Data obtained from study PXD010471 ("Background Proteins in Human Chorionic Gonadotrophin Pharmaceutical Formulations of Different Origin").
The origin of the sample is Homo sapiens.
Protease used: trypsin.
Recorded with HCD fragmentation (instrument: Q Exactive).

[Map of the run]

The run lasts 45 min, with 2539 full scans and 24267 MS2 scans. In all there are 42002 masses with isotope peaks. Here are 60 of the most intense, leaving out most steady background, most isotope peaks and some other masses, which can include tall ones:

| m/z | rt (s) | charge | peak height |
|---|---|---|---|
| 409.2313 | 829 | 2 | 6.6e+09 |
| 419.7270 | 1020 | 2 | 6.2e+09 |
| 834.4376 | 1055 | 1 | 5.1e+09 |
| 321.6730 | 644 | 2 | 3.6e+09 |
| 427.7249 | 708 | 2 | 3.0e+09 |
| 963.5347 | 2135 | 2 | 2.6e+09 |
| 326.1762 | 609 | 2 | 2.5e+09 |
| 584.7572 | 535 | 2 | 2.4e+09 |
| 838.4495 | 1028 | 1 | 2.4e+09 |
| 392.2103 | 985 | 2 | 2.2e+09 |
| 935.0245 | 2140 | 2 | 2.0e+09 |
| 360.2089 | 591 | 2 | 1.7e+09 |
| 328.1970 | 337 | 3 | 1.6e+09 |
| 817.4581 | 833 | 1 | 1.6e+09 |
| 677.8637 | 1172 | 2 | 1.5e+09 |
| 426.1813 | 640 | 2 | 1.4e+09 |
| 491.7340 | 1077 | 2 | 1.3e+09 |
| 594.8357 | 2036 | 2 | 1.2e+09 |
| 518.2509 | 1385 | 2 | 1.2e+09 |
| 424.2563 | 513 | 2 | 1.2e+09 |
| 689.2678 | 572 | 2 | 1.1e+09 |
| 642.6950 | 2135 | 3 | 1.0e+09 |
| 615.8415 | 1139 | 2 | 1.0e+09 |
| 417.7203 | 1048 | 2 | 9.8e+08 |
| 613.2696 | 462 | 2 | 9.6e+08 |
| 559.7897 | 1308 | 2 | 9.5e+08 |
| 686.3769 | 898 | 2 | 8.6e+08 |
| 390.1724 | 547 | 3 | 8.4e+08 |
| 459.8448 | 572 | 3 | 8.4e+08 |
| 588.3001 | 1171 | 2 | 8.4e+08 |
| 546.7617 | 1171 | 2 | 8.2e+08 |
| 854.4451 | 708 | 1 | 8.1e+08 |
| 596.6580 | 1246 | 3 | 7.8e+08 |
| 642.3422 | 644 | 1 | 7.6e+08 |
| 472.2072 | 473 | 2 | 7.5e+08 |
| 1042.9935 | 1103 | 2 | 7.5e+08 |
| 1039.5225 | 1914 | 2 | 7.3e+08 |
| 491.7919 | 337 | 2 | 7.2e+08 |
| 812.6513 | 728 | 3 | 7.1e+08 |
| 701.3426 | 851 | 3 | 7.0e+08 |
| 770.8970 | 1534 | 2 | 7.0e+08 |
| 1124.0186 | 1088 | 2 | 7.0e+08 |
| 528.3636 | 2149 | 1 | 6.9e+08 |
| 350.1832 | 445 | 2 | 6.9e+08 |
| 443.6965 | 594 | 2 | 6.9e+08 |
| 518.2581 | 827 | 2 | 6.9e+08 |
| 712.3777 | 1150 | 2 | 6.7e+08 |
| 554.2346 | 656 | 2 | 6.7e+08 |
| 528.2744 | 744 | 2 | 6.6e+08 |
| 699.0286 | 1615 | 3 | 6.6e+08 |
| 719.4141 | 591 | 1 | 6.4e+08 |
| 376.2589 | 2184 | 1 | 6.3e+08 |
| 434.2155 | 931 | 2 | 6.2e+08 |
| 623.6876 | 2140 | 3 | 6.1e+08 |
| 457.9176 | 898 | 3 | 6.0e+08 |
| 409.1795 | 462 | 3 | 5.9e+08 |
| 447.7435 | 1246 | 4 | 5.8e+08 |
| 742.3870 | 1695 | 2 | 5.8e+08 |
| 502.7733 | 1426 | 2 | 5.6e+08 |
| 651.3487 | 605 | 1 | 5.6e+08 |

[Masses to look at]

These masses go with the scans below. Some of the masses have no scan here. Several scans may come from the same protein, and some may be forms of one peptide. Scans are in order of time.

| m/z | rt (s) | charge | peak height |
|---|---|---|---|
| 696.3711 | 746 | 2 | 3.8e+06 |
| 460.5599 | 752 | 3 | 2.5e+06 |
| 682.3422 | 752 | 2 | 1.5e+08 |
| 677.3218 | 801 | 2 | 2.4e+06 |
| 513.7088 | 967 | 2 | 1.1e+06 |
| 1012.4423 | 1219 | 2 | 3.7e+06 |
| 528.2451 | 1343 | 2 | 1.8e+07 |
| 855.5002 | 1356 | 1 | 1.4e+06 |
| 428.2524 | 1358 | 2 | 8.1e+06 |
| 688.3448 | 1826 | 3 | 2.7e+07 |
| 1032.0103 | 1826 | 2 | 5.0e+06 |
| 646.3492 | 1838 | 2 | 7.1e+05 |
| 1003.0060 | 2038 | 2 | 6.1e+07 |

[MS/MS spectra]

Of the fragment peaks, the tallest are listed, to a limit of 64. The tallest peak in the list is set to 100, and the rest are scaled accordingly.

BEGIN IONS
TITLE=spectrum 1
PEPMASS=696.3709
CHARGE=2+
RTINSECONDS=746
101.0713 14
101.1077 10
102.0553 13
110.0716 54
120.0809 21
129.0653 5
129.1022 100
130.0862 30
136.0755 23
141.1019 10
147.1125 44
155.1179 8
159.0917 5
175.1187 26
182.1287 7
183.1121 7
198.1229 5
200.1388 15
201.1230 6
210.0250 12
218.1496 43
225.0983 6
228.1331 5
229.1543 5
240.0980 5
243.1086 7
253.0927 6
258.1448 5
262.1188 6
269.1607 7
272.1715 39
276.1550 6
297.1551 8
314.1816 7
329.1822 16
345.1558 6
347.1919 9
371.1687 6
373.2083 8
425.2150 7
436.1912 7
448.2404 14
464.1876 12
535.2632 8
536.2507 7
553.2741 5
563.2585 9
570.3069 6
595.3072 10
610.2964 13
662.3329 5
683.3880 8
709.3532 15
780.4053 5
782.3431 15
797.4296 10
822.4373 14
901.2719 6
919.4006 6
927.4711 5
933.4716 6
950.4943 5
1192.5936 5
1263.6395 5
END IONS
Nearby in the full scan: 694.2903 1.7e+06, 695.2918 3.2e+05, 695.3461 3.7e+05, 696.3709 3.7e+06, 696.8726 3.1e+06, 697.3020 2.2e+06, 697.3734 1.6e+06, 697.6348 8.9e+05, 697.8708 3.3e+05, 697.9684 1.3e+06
Fragment annotation: 129.1022 = y1-H2O+; 147.1125 = y1+; 218.1496 = y2+; 130.0862 = y1-NH3+; 120.0809 = imm. F; 329.1822 = y3-H2O+; 200.1388 = b2+; 709.3532 = y6+; 448.2404 = y4+; 101.0713 = imm. Q; 822.4373 = y7+; 102.0553 = imm. E; 797.4296 = b7+; 101.1077 = a1+; 595.3072 = y5+; 347.1919 = y3+; 297.1551 = b3-NH3+; 683.3880 = b6+; 425.2150 = b4-NH3+; 182.1287 = b2-H2O+; 183.1121 = b2-NH3+; 243.1086 = int. NQ; 314.1816 = b3+; 371.1687 = int. NQQ; 201.1230 = y2-NH3+; 570.3069 = b5+; 933.4716 = y8-NH3+; 262.1188 = int. NF; 1263.6395 = y11+; 950.4943 = y8+; 553.2741 = b5-NH3+; 927.4711 = b8-NH3+; 780.4053 = b7-NH3+; 1192.5936 = y10+; 228.1331 = int. LN
Proposed sequence: KANQQLNFTEAK (prob. 99%)
From: Lymphatic vessel endothelial hyaluronic acid receptor 1 (LYVE1, Q9Y5Y7)

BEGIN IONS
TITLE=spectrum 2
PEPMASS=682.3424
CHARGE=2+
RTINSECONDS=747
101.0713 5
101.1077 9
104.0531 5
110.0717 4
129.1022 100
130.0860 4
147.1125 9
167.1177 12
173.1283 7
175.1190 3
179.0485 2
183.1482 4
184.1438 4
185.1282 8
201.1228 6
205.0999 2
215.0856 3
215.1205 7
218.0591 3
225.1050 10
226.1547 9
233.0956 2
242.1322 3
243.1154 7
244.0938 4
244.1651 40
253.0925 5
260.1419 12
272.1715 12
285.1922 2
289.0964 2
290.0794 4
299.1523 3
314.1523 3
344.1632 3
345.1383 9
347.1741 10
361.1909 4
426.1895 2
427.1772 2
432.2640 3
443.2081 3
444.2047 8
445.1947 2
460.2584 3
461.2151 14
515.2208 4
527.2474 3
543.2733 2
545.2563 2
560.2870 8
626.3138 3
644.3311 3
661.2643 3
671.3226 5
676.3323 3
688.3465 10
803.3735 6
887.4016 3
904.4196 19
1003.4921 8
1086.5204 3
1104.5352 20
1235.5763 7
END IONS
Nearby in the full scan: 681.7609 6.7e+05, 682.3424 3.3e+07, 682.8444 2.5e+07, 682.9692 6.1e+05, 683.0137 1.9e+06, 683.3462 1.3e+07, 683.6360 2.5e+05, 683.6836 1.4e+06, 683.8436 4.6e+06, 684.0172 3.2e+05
Fragment annotation: 129.1022 = y1-H2O+; 244.1651 = y2+; 1104.5352 = y10+; 904.4196 = y8+; 461.2151 = y4+; 260.1419 = b2+; 347.1741 = y3+; 688.3465 = y6+; 226.1547 = y2-H2O+; 147.1125 = y1+; 345.1383 = int. TDQ; 101.1077 = a1+; 560.2870 = y5+; 1003.4921 = y9+; 444.2047 = y8-NH3++; 173.1283 = int. TV-CO; 1235.5763 = y11+; 243.1154 = b2-NH3+; 201.1228 = int. TV; 803.3735 = y7+; 104.0531 = imm. M; 101.0713 = imm. Q; 671.3226 = y6-NH3+; 361.1909 = b3+; 244.0938 = int. DQ; 130.0860 = y1-NH3+; 460.2584 = b4+; 242.1322 = b2-H2O+; 432.2640 = a4+; 676.3323 = b6+; 887.4016 = y8-NH3+; 215.0856 = int. MT-H2O; 218.0591 = int. NC; 443.2081 = y4-H2O+; 1086.5204 = y10-H2O+; 344.1632 = b3-NH3+; 233.0956 = int. MT; 205.0999 = int. MT-CO
Proposed sequence: KMTVTDQVNCPK (prob. 99%)
From: Apolipoprotein D (APOD, P05090)

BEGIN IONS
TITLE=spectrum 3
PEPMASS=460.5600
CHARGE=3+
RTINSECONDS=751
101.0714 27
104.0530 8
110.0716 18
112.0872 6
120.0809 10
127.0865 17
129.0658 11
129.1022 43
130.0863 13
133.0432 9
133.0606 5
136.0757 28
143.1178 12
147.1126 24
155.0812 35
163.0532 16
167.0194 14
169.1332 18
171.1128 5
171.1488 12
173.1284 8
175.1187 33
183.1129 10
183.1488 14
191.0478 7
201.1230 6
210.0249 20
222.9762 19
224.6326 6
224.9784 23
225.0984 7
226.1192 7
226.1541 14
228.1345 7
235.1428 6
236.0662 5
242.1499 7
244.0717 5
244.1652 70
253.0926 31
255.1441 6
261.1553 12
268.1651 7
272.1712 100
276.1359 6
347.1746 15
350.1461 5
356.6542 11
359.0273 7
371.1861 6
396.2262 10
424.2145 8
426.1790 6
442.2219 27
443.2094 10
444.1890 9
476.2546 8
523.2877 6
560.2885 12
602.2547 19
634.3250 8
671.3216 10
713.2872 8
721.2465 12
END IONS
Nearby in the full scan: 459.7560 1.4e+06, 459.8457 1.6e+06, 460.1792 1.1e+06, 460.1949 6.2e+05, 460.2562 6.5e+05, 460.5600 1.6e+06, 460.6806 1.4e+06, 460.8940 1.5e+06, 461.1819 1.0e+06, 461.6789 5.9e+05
Compared with scan 2, the neutral mass is about 15.99 Da heavier. Shared peaks include scan 2's y1+, y2+, y3+ and y5+. Moved by the same mass: that scan's b2+ to 276.1359, b4+ to 476.2546.
Fragment annotation: 244.1652 = y2+; 129.1022 = y1-H2O+; 101.0714 = imm. Q; 147.1126 = y1+; 347.1746 = y3+; 226.1541 = y2-H2O+; 130.0863 = y1-NH3+; 560.2885 = y5+; 443.2094 = y4-H2O+; 671.3216 = y6-NH3+; 444.1890 = y4-NH3+; 476.2546 = b4+; 104.0530 = imm. M; 276.1359 = b2+
Proposed sequence: KM[+15.9949]TVTDQVNCPK (prob. 99%)
From: Apolipoprotein D (APOD, P05090)

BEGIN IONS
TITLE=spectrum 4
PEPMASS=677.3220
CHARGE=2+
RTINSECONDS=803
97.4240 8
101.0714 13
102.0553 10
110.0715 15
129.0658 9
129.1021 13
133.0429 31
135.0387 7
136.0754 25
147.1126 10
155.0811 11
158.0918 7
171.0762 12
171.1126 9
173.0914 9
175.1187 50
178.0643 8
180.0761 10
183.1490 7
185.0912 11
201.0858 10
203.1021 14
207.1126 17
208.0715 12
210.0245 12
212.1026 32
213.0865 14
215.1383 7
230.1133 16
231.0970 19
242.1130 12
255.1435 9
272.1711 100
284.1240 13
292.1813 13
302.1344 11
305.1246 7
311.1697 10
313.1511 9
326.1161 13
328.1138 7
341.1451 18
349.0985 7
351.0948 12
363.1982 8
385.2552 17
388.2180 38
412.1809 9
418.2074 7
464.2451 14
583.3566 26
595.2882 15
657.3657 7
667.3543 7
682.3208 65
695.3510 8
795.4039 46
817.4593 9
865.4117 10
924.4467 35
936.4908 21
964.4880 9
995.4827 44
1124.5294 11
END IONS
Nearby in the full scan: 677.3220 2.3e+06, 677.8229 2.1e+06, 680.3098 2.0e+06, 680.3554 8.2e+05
Fragment annotation: 682.3208 = y6+; 175.1187 = y1+; 795.4039 = y7+; 995.4827 = y9+; 924.4467 = y8+; 212.1026 = b3-H2O+; 341.1451 = b4-H2O+; 230.1133 = b3+; 595.2882 = y5+; 464.2451 = y4+; 284.1240 = int. ATE-H2O; 101.0714 = a2+; 302.1344 = int. ATE; 1124.5294 = y10+; 102.0553 = imm. E; 129.0658 = b2+; 412.1809 = b5-H2O+; 363.1982 = y3+; 158.0918 = y1-NH3+
Proposed sequence: GATEAEISMTSTR (prob. 99%)
From: Protein AMBP (AMBP, P02760)

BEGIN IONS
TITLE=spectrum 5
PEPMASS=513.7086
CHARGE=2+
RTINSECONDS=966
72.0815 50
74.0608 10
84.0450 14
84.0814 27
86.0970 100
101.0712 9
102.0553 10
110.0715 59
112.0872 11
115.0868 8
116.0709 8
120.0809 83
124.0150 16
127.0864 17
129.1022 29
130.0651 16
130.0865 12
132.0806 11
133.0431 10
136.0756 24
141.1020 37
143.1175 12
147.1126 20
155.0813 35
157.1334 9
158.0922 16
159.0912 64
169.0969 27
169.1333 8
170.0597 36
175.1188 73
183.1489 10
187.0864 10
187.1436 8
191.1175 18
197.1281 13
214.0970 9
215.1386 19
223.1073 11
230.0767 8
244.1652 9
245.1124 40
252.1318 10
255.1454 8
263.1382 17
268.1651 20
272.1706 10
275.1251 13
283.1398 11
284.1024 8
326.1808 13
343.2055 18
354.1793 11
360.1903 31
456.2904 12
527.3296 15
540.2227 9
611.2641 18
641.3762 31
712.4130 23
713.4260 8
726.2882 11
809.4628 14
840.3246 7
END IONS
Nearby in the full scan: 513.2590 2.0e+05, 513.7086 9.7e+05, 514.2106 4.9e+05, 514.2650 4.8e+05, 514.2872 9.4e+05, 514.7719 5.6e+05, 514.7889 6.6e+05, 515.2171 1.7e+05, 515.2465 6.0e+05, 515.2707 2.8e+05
Fragment annotation: 120.0809 = imm. F; 175.1188 = y1+; 159.0912 = imm. W; 611.2641 = y5+; 158.0922 = y1-NH3+; 726.2882 = y6+; 112.0872 = imm. R-NH3; 540.2227 = y4+; 284.1024 = b2-NH3+; 840.3246 = y7+
Proposed sequence: WNDAFCDR (prob. 90%)
From: Low affinity immunoglobulin epsilon Fc receptor (FCER2, P06734)

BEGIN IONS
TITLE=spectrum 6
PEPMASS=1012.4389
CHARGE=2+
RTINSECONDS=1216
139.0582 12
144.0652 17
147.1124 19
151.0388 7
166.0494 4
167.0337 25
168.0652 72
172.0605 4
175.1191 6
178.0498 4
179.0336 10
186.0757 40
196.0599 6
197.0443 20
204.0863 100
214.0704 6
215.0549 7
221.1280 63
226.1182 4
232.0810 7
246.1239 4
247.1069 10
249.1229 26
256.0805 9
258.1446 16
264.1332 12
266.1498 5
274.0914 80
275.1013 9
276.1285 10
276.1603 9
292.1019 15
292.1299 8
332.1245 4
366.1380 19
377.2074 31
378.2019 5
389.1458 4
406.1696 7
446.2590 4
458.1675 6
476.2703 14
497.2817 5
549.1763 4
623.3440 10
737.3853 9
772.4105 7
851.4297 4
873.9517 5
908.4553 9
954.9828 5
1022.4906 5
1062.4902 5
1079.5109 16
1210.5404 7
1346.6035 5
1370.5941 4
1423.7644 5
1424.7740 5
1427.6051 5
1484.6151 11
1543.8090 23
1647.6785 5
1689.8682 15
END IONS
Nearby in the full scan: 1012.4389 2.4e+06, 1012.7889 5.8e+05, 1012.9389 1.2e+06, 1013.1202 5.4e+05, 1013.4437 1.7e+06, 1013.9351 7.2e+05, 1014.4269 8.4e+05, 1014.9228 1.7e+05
Fragment annotation: 221.1280 = a2+; 377.2074 = y3+; 249.1229 = b2+; 147.1124 = y1+; 1079.5109 = y10+; 258.1446 = y2-H2O+; 476.2703 = y4+; 1484.6151 = y14+; 623.3440 = y5+; 908.4553 = y8+; 276.1603 = y2+; 737.3853 = y6+; 406.1696 = int. QYGG; 1210.5404 = y11+; 1062.4902 = y10-NH3+; 1647.6785 = b15+; 1022.4906 = y9+; 1427.6051 = y13+; 851.4297 = y7+; 1370.5941 = y12+
Proposed sequence: TFQYGGC[+57.0215]MGNGNNFVTEK (prob. 99%)
From: Protein AMBP (AMBP, P02760)

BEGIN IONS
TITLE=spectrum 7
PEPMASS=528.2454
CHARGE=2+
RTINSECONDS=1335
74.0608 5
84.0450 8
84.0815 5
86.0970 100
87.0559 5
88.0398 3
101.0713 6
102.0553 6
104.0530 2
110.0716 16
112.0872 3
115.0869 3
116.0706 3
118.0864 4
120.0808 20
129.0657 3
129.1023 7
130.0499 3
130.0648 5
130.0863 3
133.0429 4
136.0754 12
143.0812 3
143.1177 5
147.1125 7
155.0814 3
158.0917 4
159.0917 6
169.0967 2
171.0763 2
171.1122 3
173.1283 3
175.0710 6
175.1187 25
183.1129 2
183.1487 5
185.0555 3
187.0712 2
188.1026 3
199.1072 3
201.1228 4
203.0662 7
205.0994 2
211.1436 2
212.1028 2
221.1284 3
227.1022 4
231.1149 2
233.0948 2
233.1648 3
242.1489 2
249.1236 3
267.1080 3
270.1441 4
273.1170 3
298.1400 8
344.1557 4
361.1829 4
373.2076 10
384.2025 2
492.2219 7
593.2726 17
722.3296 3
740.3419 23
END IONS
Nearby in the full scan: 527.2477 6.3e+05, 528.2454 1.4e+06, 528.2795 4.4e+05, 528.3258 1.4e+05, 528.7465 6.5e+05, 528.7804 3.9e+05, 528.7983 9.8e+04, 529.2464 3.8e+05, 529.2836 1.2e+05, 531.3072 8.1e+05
Fragment annotation: 86.0970 = imm. L/I; 175.1187 = y1+; 740.3419 = y6+; 120.0808 = imm. F; 593.2726 = y5+; 298.1400 = b3-H2O+; 492.2219 = y4+; 203.0662 = b2+; 175.0710 = a2+; 74.0608 = imm. T; 201.1228 = int. SI; 361.1829 = y3+; 344.1557 = y3-NH3+; 158.0917 = y1-NH3+; 88.0398 = a1+; 112.0872 = imm. R-NH3; 722.3296 = y6-H2O+; 249.1236 = int. FT; 221.1284 = int. FT-CO; 185.0555 = b2-H2O+; 173.1283 = int. SI-CO; 273.1170 = y2-NH3+; 233.0948 = int. TM; 187.0712 = int. AD; 183.1129 = int. SI-H2O; 104.0530 = imm. M; 231.1149 = int. FT-H2O; 205.0994 = int. TM-CO
Proposed sequence: DSIFTMADR (prob. 99%)
From: Protein AMBP (AMBP, P02760)

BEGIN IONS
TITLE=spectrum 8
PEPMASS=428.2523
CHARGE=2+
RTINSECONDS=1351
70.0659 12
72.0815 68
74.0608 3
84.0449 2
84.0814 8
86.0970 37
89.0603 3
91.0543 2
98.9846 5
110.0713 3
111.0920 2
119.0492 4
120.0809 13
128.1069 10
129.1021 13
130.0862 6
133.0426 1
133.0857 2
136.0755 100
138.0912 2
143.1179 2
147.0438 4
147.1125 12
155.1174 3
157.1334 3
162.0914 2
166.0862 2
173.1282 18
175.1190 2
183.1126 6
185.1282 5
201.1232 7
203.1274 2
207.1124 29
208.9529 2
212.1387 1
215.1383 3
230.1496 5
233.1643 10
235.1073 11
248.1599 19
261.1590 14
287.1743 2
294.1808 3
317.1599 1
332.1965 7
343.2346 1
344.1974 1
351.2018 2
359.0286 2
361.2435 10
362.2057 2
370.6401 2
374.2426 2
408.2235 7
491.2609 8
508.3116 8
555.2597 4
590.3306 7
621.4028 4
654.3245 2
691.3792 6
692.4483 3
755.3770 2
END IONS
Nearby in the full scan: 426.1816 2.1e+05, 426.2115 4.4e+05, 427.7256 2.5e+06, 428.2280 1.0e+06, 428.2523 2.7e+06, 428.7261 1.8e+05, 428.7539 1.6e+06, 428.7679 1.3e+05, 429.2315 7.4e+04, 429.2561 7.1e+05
Fragment annotation: 136.0755 = imm. Y; 86.0970 = imm. L/I; 207.1124 = a2+; 248.1599 = y2+; 261.1590 = int. IF; 129.1021 = y1-H2O+; 120.0809 = imm. F; 147.1125 = y1+; 235.1073 = b2+; 361.2435 = y3+; 233.1643 = int. IF-CO; 508.3116 = y4+; 84.0814 = imm. K-NH3; 332.1965 = int. AIF; 590.3306 = b5-H2O+; 691.3792 = b6-H2O+; 130.0862 = y1-NH3+; 230.1496 = y2-H2O+; 185.1282 = int. AI; 74.0608 = imm. T; 215.1383 = int. LT; 157.1334 = int. AI-CO; 362.2057 = int. FLT; 374.2426 = int. IFL; 343.2346 = y3-H2O+; 344.1974 = int. FLT-H2O
Proposed sequence: YAIFLTK (prob. 99%)
From: Protein AMBP (AMBP, P02760)

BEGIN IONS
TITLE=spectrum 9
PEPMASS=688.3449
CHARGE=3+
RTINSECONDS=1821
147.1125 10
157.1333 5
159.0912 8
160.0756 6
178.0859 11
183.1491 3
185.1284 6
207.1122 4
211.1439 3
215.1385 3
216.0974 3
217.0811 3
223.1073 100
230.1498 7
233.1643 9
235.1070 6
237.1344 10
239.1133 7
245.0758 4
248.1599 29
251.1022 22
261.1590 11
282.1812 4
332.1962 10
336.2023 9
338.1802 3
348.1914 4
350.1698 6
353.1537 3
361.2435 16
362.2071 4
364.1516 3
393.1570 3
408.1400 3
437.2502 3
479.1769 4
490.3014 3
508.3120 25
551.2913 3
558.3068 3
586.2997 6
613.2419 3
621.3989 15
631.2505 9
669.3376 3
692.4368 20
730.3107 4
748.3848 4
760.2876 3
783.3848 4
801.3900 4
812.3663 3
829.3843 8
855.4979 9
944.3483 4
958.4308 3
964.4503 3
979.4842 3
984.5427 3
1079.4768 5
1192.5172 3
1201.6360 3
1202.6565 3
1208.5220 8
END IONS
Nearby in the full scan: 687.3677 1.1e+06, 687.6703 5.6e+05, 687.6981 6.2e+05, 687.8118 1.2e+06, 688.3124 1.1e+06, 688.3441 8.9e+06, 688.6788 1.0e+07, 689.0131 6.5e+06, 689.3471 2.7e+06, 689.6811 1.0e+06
Relative to scan 8, the neutral mass is about 1207.52 Da heavier. The peaks in common include scan 8's y1+, y2+, y3+ and y4+.
Fragment annotation: 223.1073 = a2+; 248.1599 = y2+; 508.3120 = y4+; 251.1022 = b2+; 692.4368 = y6+; 361.2435 = y3+; 621.3989 = y5+; 261.1590 = int. IF; 332.1962 = int. AIF; 237.1344 = int. VH; 147.1125 = y1+; 336.2023 = int. VVH; 233.1643 = int. IF-CO; 855.4979 = y7+; 1208.5220 = b10+; 239.1133 = int. HT; 230.1498 = y2-H2O+; 586.2997 = b5+; 350.1698 = b3+; 235.1070 = int. YA; 185.1284 = int. AI; 1079.4768 = b9+; 157.1333 = int. AI-CO; 362.2071 = int. YVV; 348.1914 = int. YAI; 801.3900 = b7+; 245.0758 = int. DE; 207.1122 = int. YA-CO; 783.3848 = b7-H2O+; 479.1769 = int. DEYA; 408.1400 = int. YDE; 338.1802 = int. VHT; 964.4503 = b8+; 364.1516 = int. EYA; 215.1385 = int. LT; 437.2502 = int. VVHT; 216.0974 = int. TN; 984.5427 = y8+; 979.4842 = y16-H2O++; 217.0811 = int. DE-CO; 353.1537 = int. HTN; 558.3068 = a5+; 669.3376 = b6-H2O+; 490.3014 = y4-H2O+
Proposed sequence: SYVVHTNYDEYAIFLTK (prob. 99%)
From: Protein AMBP (AMBP, P02760)

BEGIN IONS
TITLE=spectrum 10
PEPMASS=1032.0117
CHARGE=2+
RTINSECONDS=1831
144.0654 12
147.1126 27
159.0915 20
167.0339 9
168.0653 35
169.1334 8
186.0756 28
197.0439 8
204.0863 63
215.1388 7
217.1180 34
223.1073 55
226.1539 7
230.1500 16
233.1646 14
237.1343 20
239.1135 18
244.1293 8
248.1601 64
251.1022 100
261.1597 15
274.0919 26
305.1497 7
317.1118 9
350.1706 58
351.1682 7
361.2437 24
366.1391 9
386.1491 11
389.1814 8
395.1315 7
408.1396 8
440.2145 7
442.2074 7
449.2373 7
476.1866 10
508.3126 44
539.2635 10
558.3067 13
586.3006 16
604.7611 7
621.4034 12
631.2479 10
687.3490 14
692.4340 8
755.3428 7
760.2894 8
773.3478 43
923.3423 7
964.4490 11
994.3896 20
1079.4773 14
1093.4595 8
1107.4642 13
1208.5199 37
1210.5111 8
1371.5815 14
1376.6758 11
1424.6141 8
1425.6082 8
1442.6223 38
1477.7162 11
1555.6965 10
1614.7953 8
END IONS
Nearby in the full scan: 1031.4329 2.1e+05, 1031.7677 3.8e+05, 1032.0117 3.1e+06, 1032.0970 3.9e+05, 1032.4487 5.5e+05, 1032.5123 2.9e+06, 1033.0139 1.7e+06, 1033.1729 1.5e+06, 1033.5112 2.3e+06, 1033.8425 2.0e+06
Same neutral mass as scan 9, at another charge and at about the same time. Recurring here: scan 9's b9+, b10+, y1+, y2+, y3+, y4+, y5+ and y6+.
Fragment annotation: 251.1022 = b2+; 248.1601 = y2+; 350.1706 = b3+; 223.1073 = a2+; 508.3126 = y4+; 1442.6223 = b12+; 1208.5199 = b10+; 147.1126 = y1+; 361.2437 = y3+; 237.1343 = int. VH; 239.1135 = int. HT; 586.3006 = b5+; 230.1500 = y2-H2O+; 261.1597 = int. IF; 687.3490 = b6+; 1079.4773 = b9+; 1371.5815 = b11+; 233.1646 = int. IF-CO; 558.3067 = a5+; 621.4034 = y5+; 964.4490 = b8+; 1376.6758 = y11+; 1477.7162 = y12+; 1555.6965 = b13+; 1425.6082 = b12-NH3+; 1424.6141 = b12-H2O+; 408.1396 = int. YDE; 692.4340 = y6+; 604.7611 = b10++; 215.1388 = int. LT; 449.2373 = b4+
Proposed sequence: SYVVHTNYDEYAIFLTK (prob. 99%)
From: Protein AMBP (AMBP, P02760)

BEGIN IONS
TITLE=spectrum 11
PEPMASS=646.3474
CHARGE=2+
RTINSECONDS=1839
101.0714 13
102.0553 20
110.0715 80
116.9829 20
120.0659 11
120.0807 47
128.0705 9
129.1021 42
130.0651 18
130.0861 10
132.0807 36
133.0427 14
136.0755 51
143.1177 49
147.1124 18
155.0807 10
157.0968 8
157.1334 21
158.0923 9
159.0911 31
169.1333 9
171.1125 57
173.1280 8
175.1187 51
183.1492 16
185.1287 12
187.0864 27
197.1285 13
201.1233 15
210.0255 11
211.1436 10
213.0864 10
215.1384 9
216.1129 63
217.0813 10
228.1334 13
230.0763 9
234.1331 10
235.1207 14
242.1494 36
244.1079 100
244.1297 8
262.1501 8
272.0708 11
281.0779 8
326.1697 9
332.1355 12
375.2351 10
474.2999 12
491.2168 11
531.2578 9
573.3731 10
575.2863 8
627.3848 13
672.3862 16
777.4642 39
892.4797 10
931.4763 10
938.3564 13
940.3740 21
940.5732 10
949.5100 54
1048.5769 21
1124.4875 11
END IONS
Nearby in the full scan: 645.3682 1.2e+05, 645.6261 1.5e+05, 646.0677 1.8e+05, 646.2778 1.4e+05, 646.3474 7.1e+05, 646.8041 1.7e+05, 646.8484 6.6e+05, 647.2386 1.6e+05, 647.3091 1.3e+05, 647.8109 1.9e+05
Fragment annotation: 244.1079 = b2+; 216.1129 = a2+; 949.5100 = y9+; 175.1187 = y1+; 120.0807 = imm. F; 777.4642 = y7+; 159.0911 = imm. W; 1048.5769 = y10+; 474.2999 = y4+; 573.3731 = y5+; 892.4797 = y8+; 375.2351 = y3+; 230.0763 = int. GDG; 158.0923 = y1-NH3+; 262.1501 = y2+
Proposed sequence: GWVGDGFVVISR (prob. 99%)
From: Lymphatic vessel endothelial hyaluronic acid receptor 1 (LYVE1, Q9Y5Y7)

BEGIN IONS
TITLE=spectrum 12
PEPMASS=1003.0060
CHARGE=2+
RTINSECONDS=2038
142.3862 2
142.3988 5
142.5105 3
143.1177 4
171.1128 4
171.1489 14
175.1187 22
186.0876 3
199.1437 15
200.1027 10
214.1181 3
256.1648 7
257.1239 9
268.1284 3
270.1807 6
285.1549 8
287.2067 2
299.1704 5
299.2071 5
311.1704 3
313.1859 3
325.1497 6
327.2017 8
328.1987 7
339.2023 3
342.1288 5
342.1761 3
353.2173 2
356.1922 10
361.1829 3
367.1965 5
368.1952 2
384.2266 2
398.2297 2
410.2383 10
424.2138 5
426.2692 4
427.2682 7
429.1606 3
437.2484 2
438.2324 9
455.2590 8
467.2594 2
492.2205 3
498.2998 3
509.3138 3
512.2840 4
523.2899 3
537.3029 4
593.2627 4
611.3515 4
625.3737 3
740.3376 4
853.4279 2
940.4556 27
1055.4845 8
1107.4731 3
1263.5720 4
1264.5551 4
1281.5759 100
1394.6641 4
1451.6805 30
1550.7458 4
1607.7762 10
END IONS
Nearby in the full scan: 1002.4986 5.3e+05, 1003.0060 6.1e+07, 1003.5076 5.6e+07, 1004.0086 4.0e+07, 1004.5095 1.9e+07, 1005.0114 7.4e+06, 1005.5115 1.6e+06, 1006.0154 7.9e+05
Relative to scan 7, this peptide measures about 949.52 Da heavier. Recurring here: scan 7's y1+, y3+, y4+, y5+ and y6+.
Fragment annotation: 1281.5759 = y11+; 1451.6805 = y13+; 940.4556 = y8+; 175.1187 = y1+; 199.1437 = b2+; 171.1489 = a2+; 356.1922 = int. VAQG; 1607.7762 = y15+; 200.1027 = int. AQ; 438.2324 = b5-NH3+; 257.1239 = int. AQG; 327.2017 = int. GVGI; 455.2590 = b5+; 285.1549 = int. QGV; 1055.4845 = y9+; 427.2682 = a5+; 270.1807 = b3+; 299.1704 = int. VAQ; 342.1288 = int. PED; 740.3376 = y6+; 1394.6641 = y12+; 1550.7458 = y14+; 537.3029 = b6-NH3+; 1263.5720 = y11-H2O+; 1264.5551 = y11-NH3+; 611.3515 = b7+; 593.2627 = y5+; 171.1128 = int. VA; 143.1177 = int. VA-CO; 361.1829 = y3+; 492.2205 = y4+; 186.0876 = int. QG; 342.1761 = int. QGVG; 214.1181 = int. GVG; 429.1606 = int. PEDS; 853.4279 = y7+; 437.2484 = b5-H2O+
Proposed sequence: VVAQGVGIPEDSIFTMADR (prob. 99%)
From: Protein AMBP (AMBP, P02760)

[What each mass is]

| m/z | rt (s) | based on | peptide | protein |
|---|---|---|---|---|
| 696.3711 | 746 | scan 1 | KANQQLNFTEAK | LYVE1 |
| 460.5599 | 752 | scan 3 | KM[+15.9949]TVTDQVNCPK | APOD |
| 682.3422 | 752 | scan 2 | KMTVTDQVNCPK | APOD |
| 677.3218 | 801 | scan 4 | GATEAEISMTSTR | AMBP |
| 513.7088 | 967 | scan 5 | WNDAFCDR | FCER2 |
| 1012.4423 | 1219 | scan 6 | TFQYGGC[+57.0215]MGNGNNFVTEK | AMBP |
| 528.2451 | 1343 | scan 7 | DSIFTMADR | AMBP |
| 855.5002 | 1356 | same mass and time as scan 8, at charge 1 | YAIFLTK | AMBP |
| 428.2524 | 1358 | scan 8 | YAIFLTK | AMBP |
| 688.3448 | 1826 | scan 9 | SYVVHTNYDEYAIFLTK | AMBP |
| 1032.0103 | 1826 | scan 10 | SYVVHTNYDEYAIFLTK | AMBP |
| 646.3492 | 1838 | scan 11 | GWVGDGFVVISR | LYVE1 |
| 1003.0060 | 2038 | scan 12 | VVAQGVGIPEDSIFTMADR | AMBP |

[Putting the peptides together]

- Scans 1 and 11: 2 peptides of Lymphatic vessel endothelial hyaluronic acid receptor 1 (LYVE1, Q9Y5Y7). These scans cover residues 47-58 and 88-99 of its 322 residues.
- Scans 4, 6, 7, 8, 9, 10 and 12: 6 peptides of Protein AMBP (AMBP, P02760). These scans cover residues 73-85, 120-136, 167-185 and 258-275 of its 352 residues.